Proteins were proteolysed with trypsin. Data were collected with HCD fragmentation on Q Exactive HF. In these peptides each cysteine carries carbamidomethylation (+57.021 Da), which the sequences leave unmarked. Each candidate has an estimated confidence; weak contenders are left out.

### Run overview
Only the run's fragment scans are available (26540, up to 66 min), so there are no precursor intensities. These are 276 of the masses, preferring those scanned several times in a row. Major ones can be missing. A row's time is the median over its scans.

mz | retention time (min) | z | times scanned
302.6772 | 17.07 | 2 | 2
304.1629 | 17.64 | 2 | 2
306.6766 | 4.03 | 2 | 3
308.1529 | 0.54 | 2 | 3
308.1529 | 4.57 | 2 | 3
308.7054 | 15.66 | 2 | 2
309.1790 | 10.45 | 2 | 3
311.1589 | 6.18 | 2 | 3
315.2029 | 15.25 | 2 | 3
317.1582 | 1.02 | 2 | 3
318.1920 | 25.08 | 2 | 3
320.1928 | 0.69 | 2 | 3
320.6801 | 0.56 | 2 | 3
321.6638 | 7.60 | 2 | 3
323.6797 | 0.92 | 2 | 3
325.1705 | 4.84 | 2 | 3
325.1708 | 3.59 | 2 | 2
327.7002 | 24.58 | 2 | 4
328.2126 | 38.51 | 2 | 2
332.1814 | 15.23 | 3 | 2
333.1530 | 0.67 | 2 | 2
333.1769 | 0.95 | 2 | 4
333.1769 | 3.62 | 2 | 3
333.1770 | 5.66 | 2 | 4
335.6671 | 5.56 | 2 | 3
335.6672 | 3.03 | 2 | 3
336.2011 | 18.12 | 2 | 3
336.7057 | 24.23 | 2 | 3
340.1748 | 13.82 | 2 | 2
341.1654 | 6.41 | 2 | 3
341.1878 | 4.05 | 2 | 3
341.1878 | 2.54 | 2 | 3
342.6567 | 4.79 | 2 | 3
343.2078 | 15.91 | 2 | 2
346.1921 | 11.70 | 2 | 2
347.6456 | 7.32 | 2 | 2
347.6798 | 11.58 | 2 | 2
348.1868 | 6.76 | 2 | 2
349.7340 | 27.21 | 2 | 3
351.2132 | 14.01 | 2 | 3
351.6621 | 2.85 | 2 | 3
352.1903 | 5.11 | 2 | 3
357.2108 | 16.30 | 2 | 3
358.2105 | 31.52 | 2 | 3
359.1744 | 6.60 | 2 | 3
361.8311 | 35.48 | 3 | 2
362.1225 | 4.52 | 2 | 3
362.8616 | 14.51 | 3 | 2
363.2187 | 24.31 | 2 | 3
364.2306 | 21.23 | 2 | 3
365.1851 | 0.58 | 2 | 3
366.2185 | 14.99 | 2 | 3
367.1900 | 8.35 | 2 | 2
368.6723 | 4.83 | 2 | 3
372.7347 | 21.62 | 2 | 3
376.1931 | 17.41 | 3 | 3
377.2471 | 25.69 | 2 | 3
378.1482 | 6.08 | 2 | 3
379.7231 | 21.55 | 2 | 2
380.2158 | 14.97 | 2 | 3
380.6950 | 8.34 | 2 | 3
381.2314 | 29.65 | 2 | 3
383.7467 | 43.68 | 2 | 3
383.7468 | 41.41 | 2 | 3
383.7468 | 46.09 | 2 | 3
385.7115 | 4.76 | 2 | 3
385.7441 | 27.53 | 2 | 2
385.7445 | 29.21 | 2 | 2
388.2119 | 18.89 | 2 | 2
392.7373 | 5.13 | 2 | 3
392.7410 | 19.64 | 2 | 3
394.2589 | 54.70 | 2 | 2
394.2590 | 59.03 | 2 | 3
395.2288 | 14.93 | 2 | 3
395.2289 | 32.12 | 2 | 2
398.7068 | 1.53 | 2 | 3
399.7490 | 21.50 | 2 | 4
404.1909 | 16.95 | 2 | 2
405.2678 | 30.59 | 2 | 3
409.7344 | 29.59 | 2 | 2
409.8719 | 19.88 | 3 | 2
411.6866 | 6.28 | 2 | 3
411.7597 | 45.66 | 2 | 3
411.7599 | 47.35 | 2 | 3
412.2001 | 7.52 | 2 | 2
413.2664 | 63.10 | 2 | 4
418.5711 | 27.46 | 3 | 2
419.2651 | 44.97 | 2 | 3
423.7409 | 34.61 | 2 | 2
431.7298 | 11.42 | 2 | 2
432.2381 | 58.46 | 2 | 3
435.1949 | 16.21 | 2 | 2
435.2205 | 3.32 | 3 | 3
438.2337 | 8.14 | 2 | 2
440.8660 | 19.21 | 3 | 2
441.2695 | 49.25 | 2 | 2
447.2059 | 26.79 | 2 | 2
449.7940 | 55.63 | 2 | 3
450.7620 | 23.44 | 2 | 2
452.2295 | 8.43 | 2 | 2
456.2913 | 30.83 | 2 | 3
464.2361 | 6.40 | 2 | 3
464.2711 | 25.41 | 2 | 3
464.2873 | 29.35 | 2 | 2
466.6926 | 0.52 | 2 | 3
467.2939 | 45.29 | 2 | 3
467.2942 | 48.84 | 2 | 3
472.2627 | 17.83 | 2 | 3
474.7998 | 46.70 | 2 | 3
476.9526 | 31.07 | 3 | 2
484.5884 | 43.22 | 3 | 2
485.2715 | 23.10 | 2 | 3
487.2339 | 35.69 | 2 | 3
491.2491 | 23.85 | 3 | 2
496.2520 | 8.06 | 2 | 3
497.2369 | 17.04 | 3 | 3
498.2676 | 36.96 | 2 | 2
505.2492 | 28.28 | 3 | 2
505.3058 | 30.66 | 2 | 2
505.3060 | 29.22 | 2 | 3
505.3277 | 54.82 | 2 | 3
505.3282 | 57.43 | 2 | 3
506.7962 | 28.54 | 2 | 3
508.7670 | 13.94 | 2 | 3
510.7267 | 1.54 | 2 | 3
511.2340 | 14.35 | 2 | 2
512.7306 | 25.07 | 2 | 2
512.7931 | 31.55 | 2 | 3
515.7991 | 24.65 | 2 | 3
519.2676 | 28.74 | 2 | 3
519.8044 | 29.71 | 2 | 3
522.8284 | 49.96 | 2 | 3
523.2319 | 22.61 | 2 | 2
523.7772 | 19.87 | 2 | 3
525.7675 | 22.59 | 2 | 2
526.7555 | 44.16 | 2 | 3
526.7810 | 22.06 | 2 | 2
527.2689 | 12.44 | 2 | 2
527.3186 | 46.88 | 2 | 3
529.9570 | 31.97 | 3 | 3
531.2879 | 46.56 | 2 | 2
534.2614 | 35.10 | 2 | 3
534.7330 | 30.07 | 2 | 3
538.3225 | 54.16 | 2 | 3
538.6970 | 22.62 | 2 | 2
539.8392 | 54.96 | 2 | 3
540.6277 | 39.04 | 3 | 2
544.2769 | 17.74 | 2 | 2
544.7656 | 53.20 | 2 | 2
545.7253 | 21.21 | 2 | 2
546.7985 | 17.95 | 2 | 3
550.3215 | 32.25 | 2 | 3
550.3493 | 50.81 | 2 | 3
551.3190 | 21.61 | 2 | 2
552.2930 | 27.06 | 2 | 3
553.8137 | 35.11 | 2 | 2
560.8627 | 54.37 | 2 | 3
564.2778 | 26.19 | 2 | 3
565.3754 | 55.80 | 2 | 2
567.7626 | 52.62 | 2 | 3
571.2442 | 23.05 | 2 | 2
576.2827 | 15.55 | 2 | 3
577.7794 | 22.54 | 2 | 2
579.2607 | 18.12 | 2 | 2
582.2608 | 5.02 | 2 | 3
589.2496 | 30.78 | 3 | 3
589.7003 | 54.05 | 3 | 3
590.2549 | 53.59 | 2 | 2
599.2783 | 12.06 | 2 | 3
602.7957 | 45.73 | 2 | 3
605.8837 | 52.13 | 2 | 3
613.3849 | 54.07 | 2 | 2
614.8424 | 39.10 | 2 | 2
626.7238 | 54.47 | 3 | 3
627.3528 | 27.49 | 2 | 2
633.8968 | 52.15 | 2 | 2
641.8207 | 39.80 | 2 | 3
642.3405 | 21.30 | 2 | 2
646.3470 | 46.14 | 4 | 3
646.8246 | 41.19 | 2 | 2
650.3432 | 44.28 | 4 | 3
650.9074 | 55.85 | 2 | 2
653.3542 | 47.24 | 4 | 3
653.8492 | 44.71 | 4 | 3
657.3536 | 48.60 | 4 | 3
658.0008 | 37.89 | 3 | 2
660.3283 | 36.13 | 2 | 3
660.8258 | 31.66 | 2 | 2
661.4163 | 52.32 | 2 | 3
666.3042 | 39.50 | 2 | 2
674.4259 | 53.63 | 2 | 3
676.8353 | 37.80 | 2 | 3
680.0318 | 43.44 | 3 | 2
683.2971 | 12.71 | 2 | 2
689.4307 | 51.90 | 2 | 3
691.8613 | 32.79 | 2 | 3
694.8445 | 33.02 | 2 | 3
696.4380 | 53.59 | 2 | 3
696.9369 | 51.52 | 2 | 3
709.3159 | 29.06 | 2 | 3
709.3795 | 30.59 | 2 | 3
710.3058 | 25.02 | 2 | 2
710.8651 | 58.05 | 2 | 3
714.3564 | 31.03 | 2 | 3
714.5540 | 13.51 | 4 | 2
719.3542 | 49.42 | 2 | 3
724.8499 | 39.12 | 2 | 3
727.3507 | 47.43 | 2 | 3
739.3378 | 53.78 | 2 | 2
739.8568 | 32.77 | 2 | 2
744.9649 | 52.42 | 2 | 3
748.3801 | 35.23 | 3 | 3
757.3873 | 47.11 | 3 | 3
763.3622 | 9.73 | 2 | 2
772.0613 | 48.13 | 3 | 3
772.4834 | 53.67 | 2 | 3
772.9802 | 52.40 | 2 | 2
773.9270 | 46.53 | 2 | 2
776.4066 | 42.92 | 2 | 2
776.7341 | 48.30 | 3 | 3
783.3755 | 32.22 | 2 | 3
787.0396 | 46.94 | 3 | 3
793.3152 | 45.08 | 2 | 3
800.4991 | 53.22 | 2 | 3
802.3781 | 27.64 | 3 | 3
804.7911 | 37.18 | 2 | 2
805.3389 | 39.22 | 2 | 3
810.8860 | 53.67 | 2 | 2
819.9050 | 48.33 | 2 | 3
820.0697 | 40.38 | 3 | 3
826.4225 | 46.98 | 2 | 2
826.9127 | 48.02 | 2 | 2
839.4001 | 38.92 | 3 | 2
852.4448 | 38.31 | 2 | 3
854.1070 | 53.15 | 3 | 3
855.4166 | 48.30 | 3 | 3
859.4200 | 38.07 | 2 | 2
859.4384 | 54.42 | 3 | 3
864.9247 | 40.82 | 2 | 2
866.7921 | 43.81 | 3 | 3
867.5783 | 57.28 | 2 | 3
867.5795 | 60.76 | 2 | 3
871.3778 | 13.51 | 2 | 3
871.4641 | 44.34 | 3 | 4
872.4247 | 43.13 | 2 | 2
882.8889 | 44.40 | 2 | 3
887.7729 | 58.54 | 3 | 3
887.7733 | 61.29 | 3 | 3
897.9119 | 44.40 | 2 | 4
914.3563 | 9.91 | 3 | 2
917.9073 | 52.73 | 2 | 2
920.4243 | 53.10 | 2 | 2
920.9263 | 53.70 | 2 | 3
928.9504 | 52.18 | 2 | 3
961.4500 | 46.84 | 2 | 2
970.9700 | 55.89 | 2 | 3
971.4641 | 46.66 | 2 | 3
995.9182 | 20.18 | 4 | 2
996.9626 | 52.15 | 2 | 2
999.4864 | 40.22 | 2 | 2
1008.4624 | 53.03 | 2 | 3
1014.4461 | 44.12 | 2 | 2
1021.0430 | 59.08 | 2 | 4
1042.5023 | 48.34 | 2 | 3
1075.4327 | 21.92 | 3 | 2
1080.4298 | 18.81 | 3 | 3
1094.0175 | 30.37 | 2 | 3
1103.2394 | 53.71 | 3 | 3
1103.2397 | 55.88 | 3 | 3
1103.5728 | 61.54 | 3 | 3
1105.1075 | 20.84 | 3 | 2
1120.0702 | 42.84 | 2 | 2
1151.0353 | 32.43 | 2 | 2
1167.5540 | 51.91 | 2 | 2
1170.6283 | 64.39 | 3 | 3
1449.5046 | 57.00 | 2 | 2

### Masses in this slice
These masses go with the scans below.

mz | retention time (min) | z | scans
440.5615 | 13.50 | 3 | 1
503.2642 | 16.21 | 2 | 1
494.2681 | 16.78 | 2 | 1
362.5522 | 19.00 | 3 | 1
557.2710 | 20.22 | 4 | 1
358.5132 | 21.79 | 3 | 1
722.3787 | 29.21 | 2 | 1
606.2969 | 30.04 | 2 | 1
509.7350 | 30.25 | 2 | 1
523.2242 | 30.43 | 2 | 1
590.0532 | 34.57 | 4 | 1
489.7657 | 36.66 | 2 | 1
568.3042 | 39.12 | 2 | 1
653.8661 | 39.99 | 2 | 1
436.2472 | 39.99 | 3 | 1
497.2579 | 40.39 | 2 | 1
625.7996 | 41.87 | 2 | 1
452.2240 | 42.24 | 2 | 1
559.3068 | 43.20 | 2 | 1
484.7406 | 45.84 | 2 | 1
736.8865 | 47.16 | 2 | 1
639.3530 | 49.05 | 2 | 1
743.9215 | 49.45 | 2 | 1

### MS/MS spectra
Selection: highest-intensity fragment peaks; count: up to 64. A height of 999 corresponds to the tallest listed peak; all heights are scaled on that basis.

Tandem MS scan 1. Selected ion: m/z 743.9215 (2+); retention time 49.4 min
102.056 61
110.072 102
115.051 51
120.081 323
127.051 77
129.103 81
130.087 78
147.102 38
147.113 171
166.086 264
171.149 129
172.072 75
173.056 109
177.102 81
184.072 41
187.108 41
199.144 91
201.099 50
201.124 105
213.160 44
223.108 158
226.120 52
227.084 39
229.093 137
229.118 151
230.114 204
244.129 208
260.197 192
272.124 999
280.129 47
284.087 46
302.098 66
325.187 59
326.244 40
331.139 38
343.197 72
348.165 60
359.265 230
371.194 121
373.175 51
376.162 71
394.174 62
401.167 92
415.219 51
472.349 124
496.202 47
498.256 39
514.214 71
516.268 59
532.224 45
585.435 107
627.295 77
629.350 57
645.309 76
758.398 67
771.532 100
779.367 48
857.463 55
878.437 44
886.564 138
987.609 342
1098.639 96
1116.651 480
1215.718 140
Fragment matches:
147.113,y1 +K
260.197,y2 +L
359.265,y3 +V
472.349,y4 +I
585.435,y5 +L
771.532,y7 +SV
886.564,y8 +D
987.609,y9 +T
1116.651,y10 +E
1215.718,y11 +V
173.056,b2 +GD
272.124,b3 +V
371.194,b4 +V
129.103,y1-H2O
130.087,y1-NH3
1098.639,y10-H2O
244.129,a3
343.197,a4
171.149,int VV-CO
187.108,int SV
199.144,int VV
201.124,int VE-CO
213.160,int VL
229.118,int VE
326.244,int VLI
415.219,int DSVL
102.056,imm E
Best match: GDVVETDSVLIVLK
Assignment confidence: 0.99

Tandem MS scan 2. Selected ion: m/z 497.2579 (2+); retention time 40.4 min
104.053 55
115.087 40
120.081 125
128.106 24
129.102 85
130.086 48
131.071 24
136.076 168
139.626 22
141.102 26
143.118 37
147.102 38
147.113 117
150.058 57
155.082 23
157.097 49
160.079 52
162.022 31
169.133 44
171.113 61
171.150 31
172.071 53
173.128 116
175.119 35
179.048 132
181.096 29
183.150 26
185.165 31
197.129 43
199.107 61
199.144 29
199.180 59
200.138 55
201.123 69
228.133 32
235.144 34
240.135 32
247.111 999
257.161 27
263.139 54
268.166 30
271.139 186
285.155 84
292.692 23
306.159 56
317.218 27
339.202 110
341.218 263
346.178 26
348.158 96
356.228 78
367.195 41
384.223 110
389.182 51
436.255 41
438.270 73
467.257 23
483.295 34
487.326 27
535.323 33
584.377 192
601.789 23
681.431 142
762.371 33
Fragment matches:
150.058,y1 +M
247.111,y2 +P
348.158,y3 +T
157.097,b2 +VG
271.139,b3 +N
384.223,b4 +I
483.295,b5 +V
367.195,b4-NH3
129.102,a2
356.228,a4
285.155,int GNI
104.053,imm M
136.076,imm Y
Best match: VGNIVYTPM
Assignment confidence: 0.99

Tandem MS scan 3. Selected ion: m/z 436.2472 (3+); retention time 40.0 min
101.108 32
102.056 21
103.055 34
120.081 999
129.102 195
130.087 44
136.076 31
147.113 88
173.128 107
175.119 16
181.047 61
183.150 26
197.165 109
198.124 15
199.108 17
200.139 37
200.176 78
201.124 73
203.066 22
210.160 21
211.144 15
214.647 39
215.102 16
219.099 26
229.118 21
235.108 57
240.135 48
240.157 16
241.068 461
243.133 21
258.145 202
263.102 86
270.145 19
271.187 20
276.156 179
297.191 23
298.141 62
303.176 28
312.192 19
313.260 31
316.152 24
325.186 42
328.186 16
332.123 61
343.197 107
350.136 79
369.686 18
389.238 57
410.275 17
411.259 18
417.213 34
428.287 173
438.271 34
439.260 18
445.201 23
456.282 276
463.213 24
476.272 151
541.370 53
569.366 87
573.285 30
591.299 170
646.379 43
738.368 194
Fragment matches:
147.113,y1 +K
276.156,y2 +E
389.238,y3 +I
476.272,y4 +S
591.299,y5 +D
738.368,y6 +F
369.686,y6^2+
343.197,b3 +KVD
456.282,b4 +I
569.366,b5 +I
129.102,y1-H2O
130.087,y1-NH3
258.145,y2-H2O
573.285,y5-H2O
210.160,b2-H2O
211.144,b2-NH3
325.186,b3-H2O
438.271,b4-H2O
101.108,a1
200.176,a2
428.287,a4
541.370,a5
173.128,int SI-CO
201.124,int SI
203.066,int DS
215.102,int VD
229.118,int DI
235.108,int FD-CO
243.133,int IE
263.102,int FD
298.141,int DSI-H2O
316.152,int DSI
328.186,int VDI
332.123,int FDS-H2O
350.136,int FDS
102.056,imm E
120.081,imm F
Best match: KVDIIFDSIEK
Assignment confidence: 0.99

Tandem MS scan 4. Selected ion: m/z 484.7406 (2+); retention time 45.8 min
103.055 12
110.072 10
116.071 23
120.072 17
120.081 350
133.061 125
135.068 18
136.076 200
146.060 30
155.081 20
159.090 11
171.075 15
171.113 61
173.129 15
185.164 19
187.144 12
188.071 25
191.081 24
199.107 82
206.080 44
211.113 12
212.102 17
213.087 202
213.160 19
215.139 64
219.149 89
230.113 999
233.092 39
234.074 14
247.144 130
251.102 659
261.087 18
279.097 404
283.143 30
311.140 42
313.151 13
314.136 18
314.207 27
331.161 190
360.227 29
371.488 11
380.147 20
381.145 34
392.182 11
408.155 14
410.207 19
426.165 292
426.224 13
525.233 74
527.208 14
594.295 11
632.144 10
Fragment matches:
133.061,y1 +N
230.113,y2 +P
331.161,y3 +T
279.097,b2 +DY
426.165,b3 +F
525.233,b4 +V
212.102,y2-H2O
213.087,y2-NH3
313.151,y3-H2O
314.136,y3-NH3
261.087,b2-H2O
408.155,b3-H2O
251.102,a2
171.113,int TP-CO
185.164,int VI-CO
187.144,int IT-CO
199.107,int TP
213.160,int VI
215.139,int IT
219.149,int FV-CO
247.144,int FV
283.143,int YF-CO
311.140,int YF
314.207,int VIT
360.227,int FVI
410.207,int YFV
120.081,imm F
136.076,imm Y
Best match: DYFVITPN
Assignment confidence: 0.99

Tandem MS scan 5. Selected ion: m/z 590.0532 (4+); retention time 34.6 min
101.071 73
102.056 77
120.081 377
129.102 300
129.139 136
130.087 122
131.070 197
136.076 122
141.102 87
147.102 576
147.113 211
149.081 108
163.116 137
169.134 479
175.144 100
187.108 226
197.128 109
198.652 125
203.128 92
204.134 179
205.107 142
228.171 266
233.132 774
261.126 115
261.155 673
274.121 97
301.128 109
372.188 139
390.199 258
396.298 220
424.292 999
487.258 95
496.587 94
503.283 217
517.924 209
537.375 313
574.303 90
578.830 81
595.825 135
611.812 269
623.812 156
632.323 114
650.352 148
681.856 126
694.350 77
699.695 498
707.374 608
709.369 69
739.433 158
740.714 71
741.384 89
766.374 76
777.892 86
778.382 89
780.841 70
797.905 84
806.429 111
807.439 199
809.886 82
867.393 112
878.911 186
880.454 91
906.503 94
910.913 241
Fragment matches: -
Best match: unassigned

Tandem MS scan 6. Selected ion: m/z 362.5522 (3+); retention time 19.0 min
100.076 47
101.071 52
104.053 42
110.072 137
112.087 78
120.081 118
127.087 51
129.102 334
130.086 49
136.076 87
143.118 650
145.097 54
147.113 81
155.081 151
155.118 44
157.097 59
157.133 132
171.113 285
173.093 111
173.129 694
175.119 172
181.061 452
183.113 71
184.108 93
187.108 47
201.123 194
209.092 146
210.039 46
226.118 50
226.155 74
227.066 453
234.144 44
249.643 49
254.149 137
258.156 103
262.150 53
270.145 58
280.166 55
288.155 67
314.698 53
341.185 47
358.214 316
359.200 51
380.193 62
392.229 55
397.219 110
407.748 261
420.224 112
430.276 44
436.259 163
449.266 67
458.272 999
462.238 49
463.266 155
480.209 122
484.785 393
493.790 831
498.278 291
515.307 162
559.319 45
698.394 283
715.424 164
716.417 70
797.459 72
Fragment matches:
147.113,y1 +K
559.319,y5
280.166,y5^2+
715.424,y6 +R
358.214,y6^2+
407.748,y7^2+ +V
129.102,y1-H2O
130.086,y1-NH3
698.394,y6-NH3
797.459,y7-NH3
101.071,imm Q
112.087,imm R-NH3
Best match: NRVRNQAVK isolated at M+1
Assignment confidence: 0.25

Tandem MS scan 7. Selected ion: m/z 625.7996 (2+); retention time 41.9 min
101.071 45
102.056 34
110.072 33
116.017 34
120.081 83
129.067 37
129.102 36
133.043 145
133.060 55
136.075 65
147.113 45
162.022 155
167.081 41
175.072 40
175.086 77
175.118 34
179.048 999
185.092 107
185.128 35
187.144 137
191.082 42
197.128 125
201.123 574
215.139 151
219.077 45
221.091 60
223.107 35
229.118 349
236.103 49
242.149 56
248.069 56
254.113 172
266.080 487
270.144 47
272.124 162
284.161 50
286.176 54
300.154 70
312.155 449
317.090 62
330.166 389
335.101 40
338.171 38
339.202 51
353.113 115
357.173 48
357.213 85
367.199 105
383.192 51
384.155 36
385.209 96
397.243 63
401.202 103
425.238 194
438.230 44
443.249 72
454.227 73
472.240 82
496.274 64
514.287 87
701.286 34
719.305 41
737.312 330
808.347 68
Fragment matches:
179.048,y1 +C
266.080,y2 +S
353.113,y3 +S
737.312,y7
808.347,y8 +A
229.118,b2 +DL
330.166,b3 +T
443.249,b4 +L
514.287,b5 +A
248.069,y2-H2O
335.101,y3-H2O
719.305,y7-H2O
312.155,b3-H2O
425.238,b4-H2O
496.274,b5-H2O
201.123,a2
167.081,int PS-H2O
175.072,int SS
185.092,int PS
185.128,int LA
187.144,int LT-CO
197.128,int LT-H2O
215.139,int LT
254.113,int PSS-H2O
272.124,int PSS
286.176,int TLA
385.209,int PSSL
472.240,int PSSLS
133.043,imm C(cam)
Best match: DLTLAPSSLSSC
Assignment confidence: 0.99

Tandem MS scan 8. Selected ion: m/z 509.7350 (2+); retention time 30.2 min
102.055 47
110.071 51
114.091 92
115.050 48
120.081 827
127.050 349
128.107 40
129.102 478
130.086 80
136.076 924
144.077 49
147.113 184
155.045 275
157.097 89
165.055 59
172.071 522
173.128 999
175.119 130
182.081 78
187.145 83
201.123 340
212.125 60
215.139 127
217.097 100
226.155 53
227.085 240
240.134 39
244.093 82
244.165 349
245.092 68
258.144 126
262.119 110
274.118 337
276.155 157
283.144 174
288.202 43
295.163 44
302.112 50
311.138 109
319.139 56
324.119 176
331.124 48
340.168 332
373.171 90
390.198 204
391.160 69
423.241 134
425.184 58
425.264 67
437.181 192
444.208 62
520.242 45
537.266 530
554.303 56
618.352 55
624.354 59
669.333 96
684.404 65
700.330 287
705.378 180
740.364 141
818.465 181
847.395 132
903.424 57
Fragment matches:
147.113,y1 +K
276.155,y2 +E
390.198,y3 +N
537.266,y4 +F
700.330,y5 +Y
847.395,y6 +F
172.071,b2 +GN
319.139,b3 +F
129.102,y1-H2O
130.086,y1-NH3
258.144,y2-H2O
373.171,y3-NH3
520.242,y4-NH3
155.045,b2-NH3
302.112,b3-NH3
144.077,a2
391.160,int FNE
425.184,int NFY
102.055,imm E
120.081,imm F
136.076,imm Y
Best match: GNFYFNEK
Assignment confidence: 0.99

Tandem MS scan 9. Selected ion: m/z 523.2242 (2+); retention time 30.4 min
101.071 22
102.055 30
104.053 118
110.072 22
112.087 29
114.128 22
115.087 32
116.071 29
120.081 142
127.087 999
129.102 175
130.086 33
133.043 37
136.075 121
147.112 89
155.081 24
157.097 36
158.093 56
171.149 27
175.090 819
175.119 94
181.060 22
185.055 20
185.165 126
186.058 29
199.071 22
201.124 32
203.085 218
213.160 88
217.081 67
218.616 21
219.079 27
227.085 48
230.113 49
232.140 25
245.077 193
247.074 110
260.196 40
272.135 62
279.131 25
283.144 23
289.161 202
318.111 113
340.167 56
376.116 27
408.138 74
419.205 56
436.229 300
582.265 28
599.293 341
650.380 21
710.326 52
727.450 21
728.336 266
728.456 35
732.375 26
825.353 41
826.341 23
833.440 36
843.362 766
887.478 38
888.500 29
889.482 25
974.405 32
Fragment matches:
175.119,y1 +R
232.140,y2 +G
289.161,y3 +G
436.229,y4 +F
218.616,y4^2+
599.293,y5 +Y
728.336,y6 +E
843.362,y7 +D
974.405,y8 +M
203.085,b2 +AM
318.111,b3 +D
158.093,y1-NH3
272.135,y3-NH3
419.205,y4-NH3
582.265,y5-NH3
710.326,y6-H2O
825.353,y7-H2O
826.341,y7-NH3
175.090,a2
217.081,int DE-CO
219.079,int MD-CO
245.077,int DE
247.074,int MD
376.116,int MDE
408.138,int DEY
102.055,imm E
104.053,imm M
112.087,imm R-NH3
120.081,imm F
136.075,imm Y
Best match: AMDEYFGGR
Assignment confidence: 0.99

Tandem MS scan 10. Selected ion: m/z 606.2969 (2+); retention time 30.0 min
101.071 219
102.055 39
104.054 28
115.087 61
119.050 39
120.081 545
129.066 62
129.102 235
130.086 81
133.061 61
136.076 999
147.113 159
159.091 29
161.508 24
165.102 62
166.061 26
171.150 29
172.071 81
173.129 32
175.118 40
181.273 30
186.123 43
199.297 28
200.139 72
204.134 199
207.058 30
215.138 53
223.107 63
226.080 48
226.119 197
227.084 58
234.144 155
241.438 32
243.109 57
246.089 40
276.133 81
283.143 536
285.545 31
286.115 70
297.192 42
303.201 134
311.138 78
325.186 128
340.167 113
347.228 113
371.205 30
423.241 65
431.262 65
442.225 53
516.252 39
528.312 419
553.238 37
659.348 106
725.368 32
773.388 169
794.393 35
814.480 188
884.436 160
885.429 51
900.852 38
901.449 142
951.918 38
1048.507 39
Fragment matches:
147.113,y1 +K
204.134,y2 +G
303.201,y3 +V
431.262,y4 +Q
528.312,y5 +P
659.348,y6 +M
773.388,y7 +N
901.449,y8 +Q
1048.507,y9 +F
311.138,b2 +YF
553.238,b4 +QN
129.102,y1-H2O
130.086,y1-NH3
186.123,y2-H2O
884.436,y8-NH3
516.252,y9-NH3^2+
283.143,a2
226.119,int PQ
243.109,int QN
246.089,int NM
276.133,int FQ
325.186,int PQV
101.071,imm Q
104.054,imm M
120.081,imm F
136.076,imm Y
Best match: YFQNMPQVGK
Assignment confidence: 0.99

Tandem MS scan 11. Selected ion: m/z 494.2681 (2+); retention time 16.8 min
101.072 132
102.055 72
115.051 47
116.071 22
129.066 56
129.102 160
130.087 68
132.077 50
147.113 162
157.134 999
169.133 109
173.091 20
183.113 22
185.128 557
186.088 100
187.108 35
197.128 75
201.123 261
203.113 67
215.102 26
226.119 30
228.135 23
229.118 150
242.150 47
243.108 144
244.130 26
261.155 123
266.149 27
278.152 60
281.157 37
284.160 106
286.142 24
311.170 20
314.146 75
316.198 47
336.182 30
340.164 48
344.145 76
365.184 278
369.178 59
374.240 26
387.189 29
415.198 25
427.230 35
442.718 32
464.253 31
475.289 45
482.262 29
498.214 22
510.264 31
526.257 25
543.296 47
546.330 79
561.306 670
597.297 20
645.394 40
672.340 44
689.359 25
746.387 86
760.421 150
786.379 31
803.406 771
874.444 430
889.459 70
Fragment matches:
147.113,y1 +K
278.152,y2 +M
365.184,y3 +S
464.253,y4 +V
561.306,y5 +P
281.157,y5^2+
689.359,y6 +Q
746.387,y7 +G
803.406,y8 +G
874.444,y9 +A
185.128,b2 +LA
242.150,b3 +G
427.230,b5 +GQ
129.102,y1-H2O
130.087,y1-NH3
543.296,y5-H2O
672.340,y6-NH3
336.182,y6-H2O^2+
786.379,y8-NH3
157.134,a2
115.051,int GG
129.066,int AG
169.133,int PV-CO
186.088,int GQ
187.108,int VS
197.128,int PV
226.119,int QP
243.108,int GGQ
266.149,int PVS-H2O
284.160,int PVS
314.146,int AGGQ
340.164,int GGQP
415.198,int PVSM
101.072,imm Q
Best match: LAGGQPVSMK
Assignment confidence: 0.99

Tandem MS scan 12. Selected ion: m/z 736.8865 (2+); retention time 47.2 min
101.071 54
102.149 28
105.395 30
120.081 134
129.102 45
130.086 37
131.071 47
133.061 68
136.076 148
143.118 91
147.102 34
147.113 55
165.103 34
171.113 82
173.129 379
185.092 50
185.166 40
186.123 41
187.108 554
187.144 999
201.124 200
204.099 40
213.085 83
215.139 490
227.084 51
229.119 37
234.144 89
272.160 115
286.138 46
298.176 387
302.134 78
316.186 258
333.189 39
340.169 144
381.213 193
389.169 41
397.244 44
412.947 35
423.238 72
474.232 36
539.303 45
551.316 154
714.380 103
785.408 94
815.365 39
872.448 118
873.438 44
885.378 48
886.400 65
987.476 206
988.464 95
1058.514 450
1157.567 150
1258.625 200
Fragment matches:
147.113,y1 +K
234.144,y2 +S
381.213,y3 +F
551.316,y5 +GI
714.380,y6 +Y
785.408,y7 +A
872.448,y8 +S
987.476,y9 +D
1058.514,y10 +A
1157.567,y11 +V
1258.625,y12 +T
215.139,b2 +TL
316.186,b3 +T
129.102,y1-H2O
130.086,y1-NH3
298.176,b3-H2O
397.244,b4-H2O
187.144,a2
143.118,int VA-CO
171.113,int VA
173.129,int TV-CO
201.124,int TV
272.160,int TVA
286.138,int VAD
120.081,imm F
136.076,imm Y
Best match: TLTVADSAYGIFSK
Assignment confidence: 0.99

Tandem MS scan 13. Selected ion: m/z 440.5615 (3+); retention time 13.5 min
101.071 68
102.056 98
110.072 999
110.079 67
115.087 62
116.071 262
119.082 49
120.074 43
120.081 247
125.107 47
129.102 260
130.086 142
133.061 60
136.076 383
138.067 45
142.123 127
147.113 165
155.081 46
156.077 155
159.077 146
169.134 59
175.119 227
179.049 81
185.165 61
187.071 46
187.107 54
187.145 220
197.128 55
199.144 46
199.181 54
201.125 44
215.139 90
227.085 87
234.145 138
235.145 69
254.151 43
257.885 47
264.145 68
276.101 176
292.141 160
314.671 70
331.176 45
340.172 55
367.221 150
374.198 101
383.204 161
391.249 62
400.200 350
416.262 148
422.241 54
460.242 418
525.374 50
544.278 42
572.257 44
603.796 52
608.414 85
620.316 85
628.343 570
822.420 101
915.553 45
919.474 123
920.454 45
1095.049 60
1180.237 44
Fragment matches:
175.119,y1 +R
416.262,y4 +AVA
628.343,y6 +PD
314.671,y6^2+
383.204,y7^2+ +H
822.420,y8 +G
919.474,y9 +P
460.242,y9^2+
603.796,y12^2+ +TGE
215.139,b2 +LT
374.198,y7-H2O^2+
197.128,b2-H2O
254.151,b3-H2O
187.145,a2
155.081,int PG
159.077,int TG
187.071,int GE
292.141,int PGH
102.056,imm E
110.072,imm H
Best match: LTGEPGHPDAVAR
Assignment confidence: 0.99

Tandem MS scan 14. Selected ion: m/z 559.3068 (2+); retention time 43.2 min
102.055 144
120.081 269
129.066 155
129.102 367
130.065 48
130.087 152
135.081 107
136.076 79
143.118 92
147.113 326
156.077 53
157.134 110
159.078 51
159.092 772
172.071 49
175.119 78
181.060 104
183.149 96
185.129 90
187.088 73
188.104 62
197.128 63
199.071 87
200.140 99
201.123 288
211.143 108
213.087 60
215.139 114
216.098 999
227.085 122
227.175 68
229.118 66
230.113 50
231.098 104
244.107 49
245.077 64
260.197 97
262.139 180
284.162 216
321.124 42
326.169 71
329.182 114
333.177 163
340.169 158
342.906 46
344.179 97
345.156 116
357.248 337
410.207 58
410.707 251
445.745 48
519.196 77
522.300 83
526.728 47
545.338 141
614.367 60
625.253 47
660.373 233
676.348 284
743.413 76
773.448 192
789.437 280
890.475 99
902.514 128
Fragment matches:
147.113,y1 +K
262.139,y2 +D
333.177,y3 +A
676.348,y6 +TEI
789.437,y7 +L
902.514,y8 +I
216.098,b2 +TN
329.182,b3 +I
129.102,y1-H2O
130.087,y1-NH3
199.071,b2-NH3
188.104,a2
326.169,int LTE-H2O
344.179,int LTE
102.055,imm E
Best match: TNILTEIADK
Assignment confidence: 0.99

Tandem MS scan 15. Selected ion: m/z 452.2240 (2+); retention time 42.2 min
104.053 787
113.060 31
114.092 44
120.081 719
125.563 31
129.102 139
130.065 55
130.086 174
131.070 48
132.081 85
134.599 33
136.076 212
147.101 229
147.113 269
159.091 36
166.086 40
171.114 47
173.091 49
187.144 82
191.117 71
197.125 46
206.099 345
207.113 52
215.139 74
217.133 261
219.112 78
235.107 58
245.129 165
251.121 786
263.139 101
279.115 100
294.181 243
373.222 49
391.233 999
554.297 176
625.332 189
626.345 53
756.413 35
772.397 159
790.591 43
Fragment matches:
147.113,y1 +K
294.181,y2 +F
391.233,y3 +P
554.297,y4 +Y
625.332,y5 +A
772.397,y6 +F
279.115,b2 +MF
129.102,y1-H2O
130.086,y1-NH3
373.222,y3-H2O
251.121,a2
191.117,int FA-CO
207.113,int AY-CO
217.133,int PF-CO
219.112,int FA
235.107,int AY
245.129,int PF
104.053,imm M
120.081,imm F
136.076,imm Y
Best match: MFAYPFK
Assignment confidence: 0.99

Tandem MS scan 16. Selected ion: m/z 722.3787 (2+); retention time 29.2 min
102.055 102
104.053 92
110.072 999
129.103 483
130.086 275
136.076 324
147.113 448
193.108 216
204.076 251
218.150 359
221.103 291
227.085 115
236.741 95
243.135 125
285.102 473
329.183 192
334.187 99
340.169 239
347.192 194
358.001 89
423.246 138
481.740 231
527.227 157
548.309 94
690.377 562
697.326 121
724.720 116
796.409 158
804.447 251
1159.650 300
Fragment matches:
147.113,y1 +K
218.150,y2 +A
347.192,y3 +E
804.447,y8
1159.650,y11 +LEL
285.102,b2 +HM[Oxidation]
527.227,b4 +LE
697.326,b6 +LG
796.409,b7 +V
129.103,y1-H2O
130.086,y1-NH3
329.183,y3-H2O
221.103,b2-CH4SO
334.187,b3-CH4SO
340.169,b6-H2O^2+
690.377,prec-CH4SO^2+
243.135,int LE
102.055,imm E
104.053,imm M
110.072,imm H
Best match: HM[Oxidation]LELGVTTVEAK
Assignment confidence: 0.99

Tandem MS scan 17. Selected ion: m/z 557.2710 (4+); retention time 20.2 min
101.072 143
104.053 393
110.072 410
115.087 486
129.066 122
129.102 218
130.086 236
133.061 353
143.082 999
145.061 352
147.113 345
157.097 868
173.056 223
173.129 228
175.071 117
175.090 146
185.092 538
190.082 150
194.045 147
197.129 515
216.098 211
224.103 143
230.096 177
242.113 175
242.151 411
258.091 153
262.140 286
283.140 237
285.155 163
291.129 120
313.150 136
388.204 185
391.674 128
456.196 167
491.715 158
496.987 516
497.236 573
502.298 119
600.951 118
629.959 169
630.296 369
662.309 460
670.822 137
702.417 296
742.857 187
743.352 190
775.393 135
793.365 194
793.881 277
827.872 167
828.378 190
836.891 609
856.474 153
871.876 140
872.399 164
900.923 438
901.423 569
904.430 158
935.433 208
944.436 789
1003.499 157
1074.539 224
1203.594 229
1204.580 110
Fragment matches:
147.113,y1 +K
262.140,y2 +D
662.309,y5 +RDE
775.393,y6 +L
388.204,y6^2+
904.430,y7 +E
1003.499,y8 +V
1074.539,y9 +A
1203.594,y10 +E
670.822,y11^2+ +H
742.857,y13^2+ +GS
793.365,y14^2+ +T
836.891,y15^2+ +S
872.399,y16^2+ +A
900.923,y17^2+ +G
600.951,y17^3+
944.436,y18^2+ +S
629.959,y18^3+
496.987,y19^4+ +P
143.082,b2 +AA
242.151,b3 +V
129.102,y1-H2O
130.086,y1-NH3
827.872,y15-H2O^2+
828.378,y15-NH3^2+
935.433,y18-H2O^2+
115.087,a2
101.072,int GA-CO
129.066,int GA
145.061,int SG
157.097,int PS-CO
185.092,int PS
197.129,int VP
216.098,int SGA
224.103,int PSG-H2O
242.113,int PSG
313.150,int PSGA
110.072,imm H
497.236,y19^4+ M+1
630.296,y18^3+ M+1
743.352,y13^2+ M+1
901.423,y17^2+ M+1
Best match: AAVPSGASTGSHEAVELRDEDK
Assignment confidence: 0.99

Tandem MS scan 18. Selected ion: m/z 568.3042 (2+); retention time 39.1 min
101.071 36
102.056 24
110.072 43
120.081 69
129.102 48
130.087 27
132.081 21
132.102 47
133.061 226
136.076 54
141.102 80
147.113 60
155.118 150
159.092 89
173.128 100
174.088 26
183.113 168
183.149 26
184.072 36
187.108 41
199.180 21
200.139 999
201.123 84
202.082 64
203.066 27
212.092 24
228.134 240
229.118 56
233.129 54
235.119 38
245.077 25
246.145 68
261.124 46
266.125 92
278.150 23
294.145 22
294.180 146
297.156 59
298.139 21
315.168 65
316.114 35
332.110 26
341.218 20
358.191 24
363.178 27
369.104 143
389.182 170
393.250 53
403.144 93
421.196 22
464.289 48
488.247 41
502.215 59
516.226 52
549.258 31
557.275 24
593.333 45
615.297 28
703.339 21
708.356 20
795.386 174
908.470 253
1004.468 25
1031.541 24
Fragment matches:
147.113,y1 +K
294.180,y2 +F
393.250,y3 +V
464.289,y4 +A
593.333,y5 +E
708.356,y6 +D
795.386,y7 +S
908.470,y8 +I
228.134,b2 +NI
341.218,b3 +I
129.102,y1-H2O
130.087,y1-NH3
200.139,a2
173.128,int IS-CO
183.113,int IS-H2O
201.123,int IS
203.066,int SD
245.077,int DE
316.114,int DEA
332.110,int SDE
403.144,int SDEA
102.056,imm E
120.081,imm F
Best match: NIISDEAVFK
Assignment confidence: 0.99

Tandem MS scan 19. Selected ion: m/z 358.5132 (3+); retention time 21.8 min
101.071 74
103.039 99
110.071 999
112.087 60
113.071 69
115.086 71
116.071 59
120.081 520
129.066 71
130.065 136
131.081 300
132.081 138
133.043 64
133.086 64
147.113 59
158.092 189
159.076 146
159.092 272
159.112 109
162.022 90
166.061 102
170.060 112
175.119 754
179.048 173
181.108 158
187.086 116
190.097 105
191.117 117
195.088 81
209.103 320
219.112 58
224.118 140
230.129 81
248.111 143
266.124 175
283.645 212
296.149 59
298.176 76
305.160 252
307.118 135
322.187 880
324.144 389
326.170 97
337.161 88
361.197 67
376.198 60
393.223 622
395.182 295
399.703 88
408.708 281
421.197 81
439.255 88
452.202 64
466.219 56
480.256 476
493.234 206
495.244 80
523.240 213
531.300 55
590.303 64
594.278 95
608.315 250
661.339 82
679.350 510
Fragment matches:
175.119,y1 +R
322.187,y2 +F
393.223,y3 +A
480.256,y4 +S
608.315,y6 +GA
679.350,y7 +A
408.708,y8^2+ +H
395.182,b3 +AWH
466.219,b4 +A
523.240,b5 +G
594.278,b6 +A
158.092,y1-NH3
305.160,y2-NH3
376.198,y3-NH3
590.303,y6-H2O
296.149,y6-NH3^2+
661.339,y7-H2O
399.703,y8-H2O^2+
493.234,y9-NH3^2+
230.129,a2
495.244,a5
101.071,int AG-CO
129.066,int AG
131.081,int AS-CO
159.076,int AS
181.108,int HA-CO
191.117,int AF-CO
209.103,int HA
219.112,int AF
266.124,int HAG
324.144,int WH
337.161,int HAGA
452.202,int WHAG
110.071,imm H
112.087,imm R-NH3
120.081,imm F
159.092,imm W
Best match: AWHAGASAFR
Assignment confidence: 0.99

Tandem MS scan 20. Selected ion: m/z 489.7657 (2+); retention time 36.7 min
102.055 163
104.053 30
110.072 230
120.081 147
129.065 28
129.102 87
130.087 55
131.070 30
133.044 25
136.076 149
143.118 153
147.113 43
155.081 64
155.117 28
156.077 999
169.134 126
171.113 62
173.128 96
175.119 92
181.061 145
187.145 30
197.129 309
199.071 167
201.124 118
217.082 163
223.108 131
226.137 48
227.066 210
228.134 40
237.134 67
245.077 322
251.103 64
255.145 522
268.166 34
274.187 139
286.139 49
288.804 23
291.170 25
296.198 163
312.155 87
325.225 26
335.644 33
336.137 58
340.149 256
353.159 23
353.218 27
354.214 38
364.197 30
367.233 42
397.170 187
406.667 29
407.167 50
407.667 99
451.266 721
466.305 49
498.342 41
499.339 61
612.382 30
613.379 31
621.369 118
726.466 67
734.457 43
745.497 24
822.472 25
Fragment matches:
156.077,y1 +H
255.145,y2 +V
354.214,y3 +V
451.266,y4 +P
226.137,y4^2+
621.369,y6 +GI
734.457,y7 +L
245.077,b2 +ED
237.134,y2-H2O
227.066,b2-H2O
340.149,b3-H2O
397.170,b4-H2O
102.055,a1
217.082,a2
143.118,int LG-CO
169.134,int PV-CO
171.113,int LG
197.129,int PV
268.166,int GIP
286.139,int DLG
296.198,int PVV
367.233,int GIPV
110.072,imm H
Best match: EDLGIPVVH
Assignment confidence: 0.99

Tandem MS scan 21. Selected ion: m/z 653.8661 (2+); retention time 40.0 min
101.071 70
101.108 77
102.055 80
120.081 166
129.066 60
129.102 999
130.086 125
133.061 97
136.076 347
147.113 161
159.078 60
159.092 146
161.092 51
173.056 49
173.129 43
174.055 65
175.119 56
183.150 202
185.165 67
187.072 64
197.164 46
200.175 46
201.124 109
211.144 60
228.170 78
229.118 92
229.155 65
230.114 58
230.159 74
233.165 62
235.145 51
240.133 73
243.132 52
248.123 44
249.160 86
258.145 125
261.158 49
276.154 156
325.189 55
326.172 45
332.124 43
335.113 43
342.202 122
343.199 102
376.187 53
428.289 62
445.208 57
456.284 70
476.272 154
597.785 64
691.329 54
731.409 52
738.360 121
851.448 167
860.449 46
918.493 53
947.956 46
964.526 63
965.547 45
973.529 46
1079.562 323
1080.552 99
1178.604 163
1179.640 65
Same neutral mass as scan 3, at another charge and at about the same time. The peaks in common include that scan's b3, b4, y1, y2, y4 and y6.
Fragment matches:
147.113,y1 +K
276.154,y2 +E
476.272,y4 +SI
738.360,y6 +FD
851.448,y7 +I
964.526,y8 +I
1079.562,y9 +D
228.170,b2 +KV
343.199,b3 +D
456.284,b4 +I
918.493,b8
129.102,y1-H2O
130.086,y1-NH3
258.145,y2-H2O
211.144,b2-NH3
325.189,b3-H2O
326.172,b3-NH3
101.108,a1
200.175,a2
428.289,a4
342.202,int DII
376.187,int IFD
102.055,imm E
120.081,imm F
Best match: KVDIIFDSIEK
Assignment confidence: 0.99

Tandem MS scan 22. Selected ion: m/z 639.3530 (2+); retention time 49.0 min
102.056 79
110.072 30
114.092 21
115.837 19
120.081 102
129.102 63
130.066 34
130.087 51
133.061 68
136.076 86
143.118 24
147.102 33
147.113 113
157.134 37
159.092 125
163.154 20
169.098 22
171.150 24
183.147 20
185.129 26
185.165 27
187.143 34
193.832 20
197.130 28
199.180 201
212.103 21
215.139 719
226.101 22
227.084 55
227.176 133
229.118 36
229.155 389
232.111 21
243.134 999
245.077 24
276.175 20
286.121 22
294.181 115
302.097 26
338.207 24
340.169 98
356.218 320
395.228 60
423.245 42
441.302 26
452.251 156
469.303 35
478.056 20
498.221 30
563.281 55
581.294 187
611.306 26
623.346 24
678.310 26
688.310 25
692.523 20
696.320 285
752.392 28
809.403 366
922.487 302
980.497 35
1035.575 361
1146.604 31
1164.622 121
Fragment matches:
147.113,y1 +K
294.181,y2 +F
395.228,y3 +T
452.251,y4 +G
581.294,y5 +E
696.320,y6 +D
809.403,y7 +I
922.487,y8 +L
1035.575,y9 +L
1164.622,y10 +E
243.134,b2 +IE
356.218,b3 +L
469.303,b4 +L
129.102,y1-H2O
130.087,y1-NH3
563.281,y5-H2O
678.310,y6-H2O
1146.604,y10-H2O
338.207,b3-H2O
215.139,a2
199.180,int LL-CO
227.176,int LL
229.118,int ID
245.077,int DE
302.097,int DEG
102.056,imm E
120.081,imm F
Best match: IELLIDEGTFK
Assignment confidence: 0.99

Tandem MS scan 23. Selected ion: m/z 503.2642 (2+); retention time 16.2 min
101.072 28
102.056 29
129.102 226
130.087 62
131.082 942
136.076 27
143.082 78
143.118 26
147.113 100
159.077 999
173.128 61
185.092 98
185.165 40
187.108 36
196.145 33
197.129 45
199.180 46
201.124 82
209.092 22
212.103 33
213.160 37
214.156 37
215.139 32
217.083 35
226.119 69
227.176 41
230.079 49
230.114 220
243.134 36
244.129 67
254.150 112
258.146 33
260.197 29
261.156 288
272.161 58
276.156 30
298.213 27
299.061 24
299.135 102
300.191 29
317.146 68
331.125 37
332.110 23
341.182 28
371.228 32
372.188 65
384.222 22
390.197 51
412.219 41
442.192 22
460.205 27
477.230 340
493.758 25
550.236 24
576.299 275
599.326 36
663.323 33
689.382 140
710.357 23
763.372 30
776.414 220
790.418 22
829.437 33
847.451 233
Fragment matches:
147.113,y1 +K
261.156,y2 +N
390.197,y3 +E
477.230,y4 +S
576.299,y5 +V
689.382,y6 +L
776.414,y7 +S
847.451,y8 +A
159.077,b2 +SA
230.114,b3 +A
317.146,b4 +S
129.102,y1-H2O
130.087,y1-NH3
244.129,y2-NH3
372.188,y3-H2O
460.205,y4-NH3
829.437,y8-H2O
212.103,b3-H2O
299.135,b4-H2O
412.219,b5-H2O
131.082,a2
143.082,int AA
173.128,int SL-CO
185.165,int LV-CO
187.108,int VS
201.124,int SL
213.160,int LV
217.083,int SE
254.150,int ASL-H2O
272.161,int ASL
300.191,int SLV
331.125,int SEN
371.228,int ASLV
102.056,imm E
Best match: SAASLVSENK
Assignment confidence: 0.99

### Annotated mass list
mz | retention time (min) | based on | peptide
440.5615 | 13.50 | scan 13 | LTGEPGHPDAVAR
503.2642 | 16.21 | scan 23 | SAASLVSENK
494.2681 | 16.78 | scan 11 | LAGGQPVSMK
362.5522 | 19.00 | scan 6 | NRVRNQAVK isolated at M+1 (only a guess)
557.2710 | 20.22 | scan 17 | AAVPSGASTGSHEAVELRDEDK
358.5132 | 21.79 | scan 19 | AWHAGASAFR
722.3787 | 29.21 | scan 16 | HM[Oxidation]LELGVTTVEAK
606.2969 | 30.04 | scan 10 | YFQNMPQVGK
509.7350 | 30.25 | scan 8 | GNFYFNEK
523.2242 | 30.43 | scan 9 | AMDEYFGGR
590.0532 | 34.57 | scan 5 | unknown
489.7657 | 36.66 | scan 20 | EDLGIPVVH
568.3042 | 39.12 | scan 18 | NIISDEAVFK
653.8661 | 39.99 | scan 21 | KVDIIFDSIEK
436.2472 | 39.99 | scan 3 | KVDIIFDSIEK
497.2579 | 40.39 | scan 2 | VGNIVYTPM
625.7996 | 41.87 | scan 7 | DLTLAPSSLSSC
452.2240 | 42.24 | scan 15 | MFAYPFK
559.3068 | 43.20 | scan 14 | TNILTEIADK
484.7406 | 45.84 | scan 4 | DYFVITPN
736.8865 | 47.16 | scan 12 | TLTVADSAYGIFSK
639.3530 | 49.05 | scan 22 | IELLIDEGTFK
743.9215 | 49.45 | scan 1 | GDVVETDSVLIVLK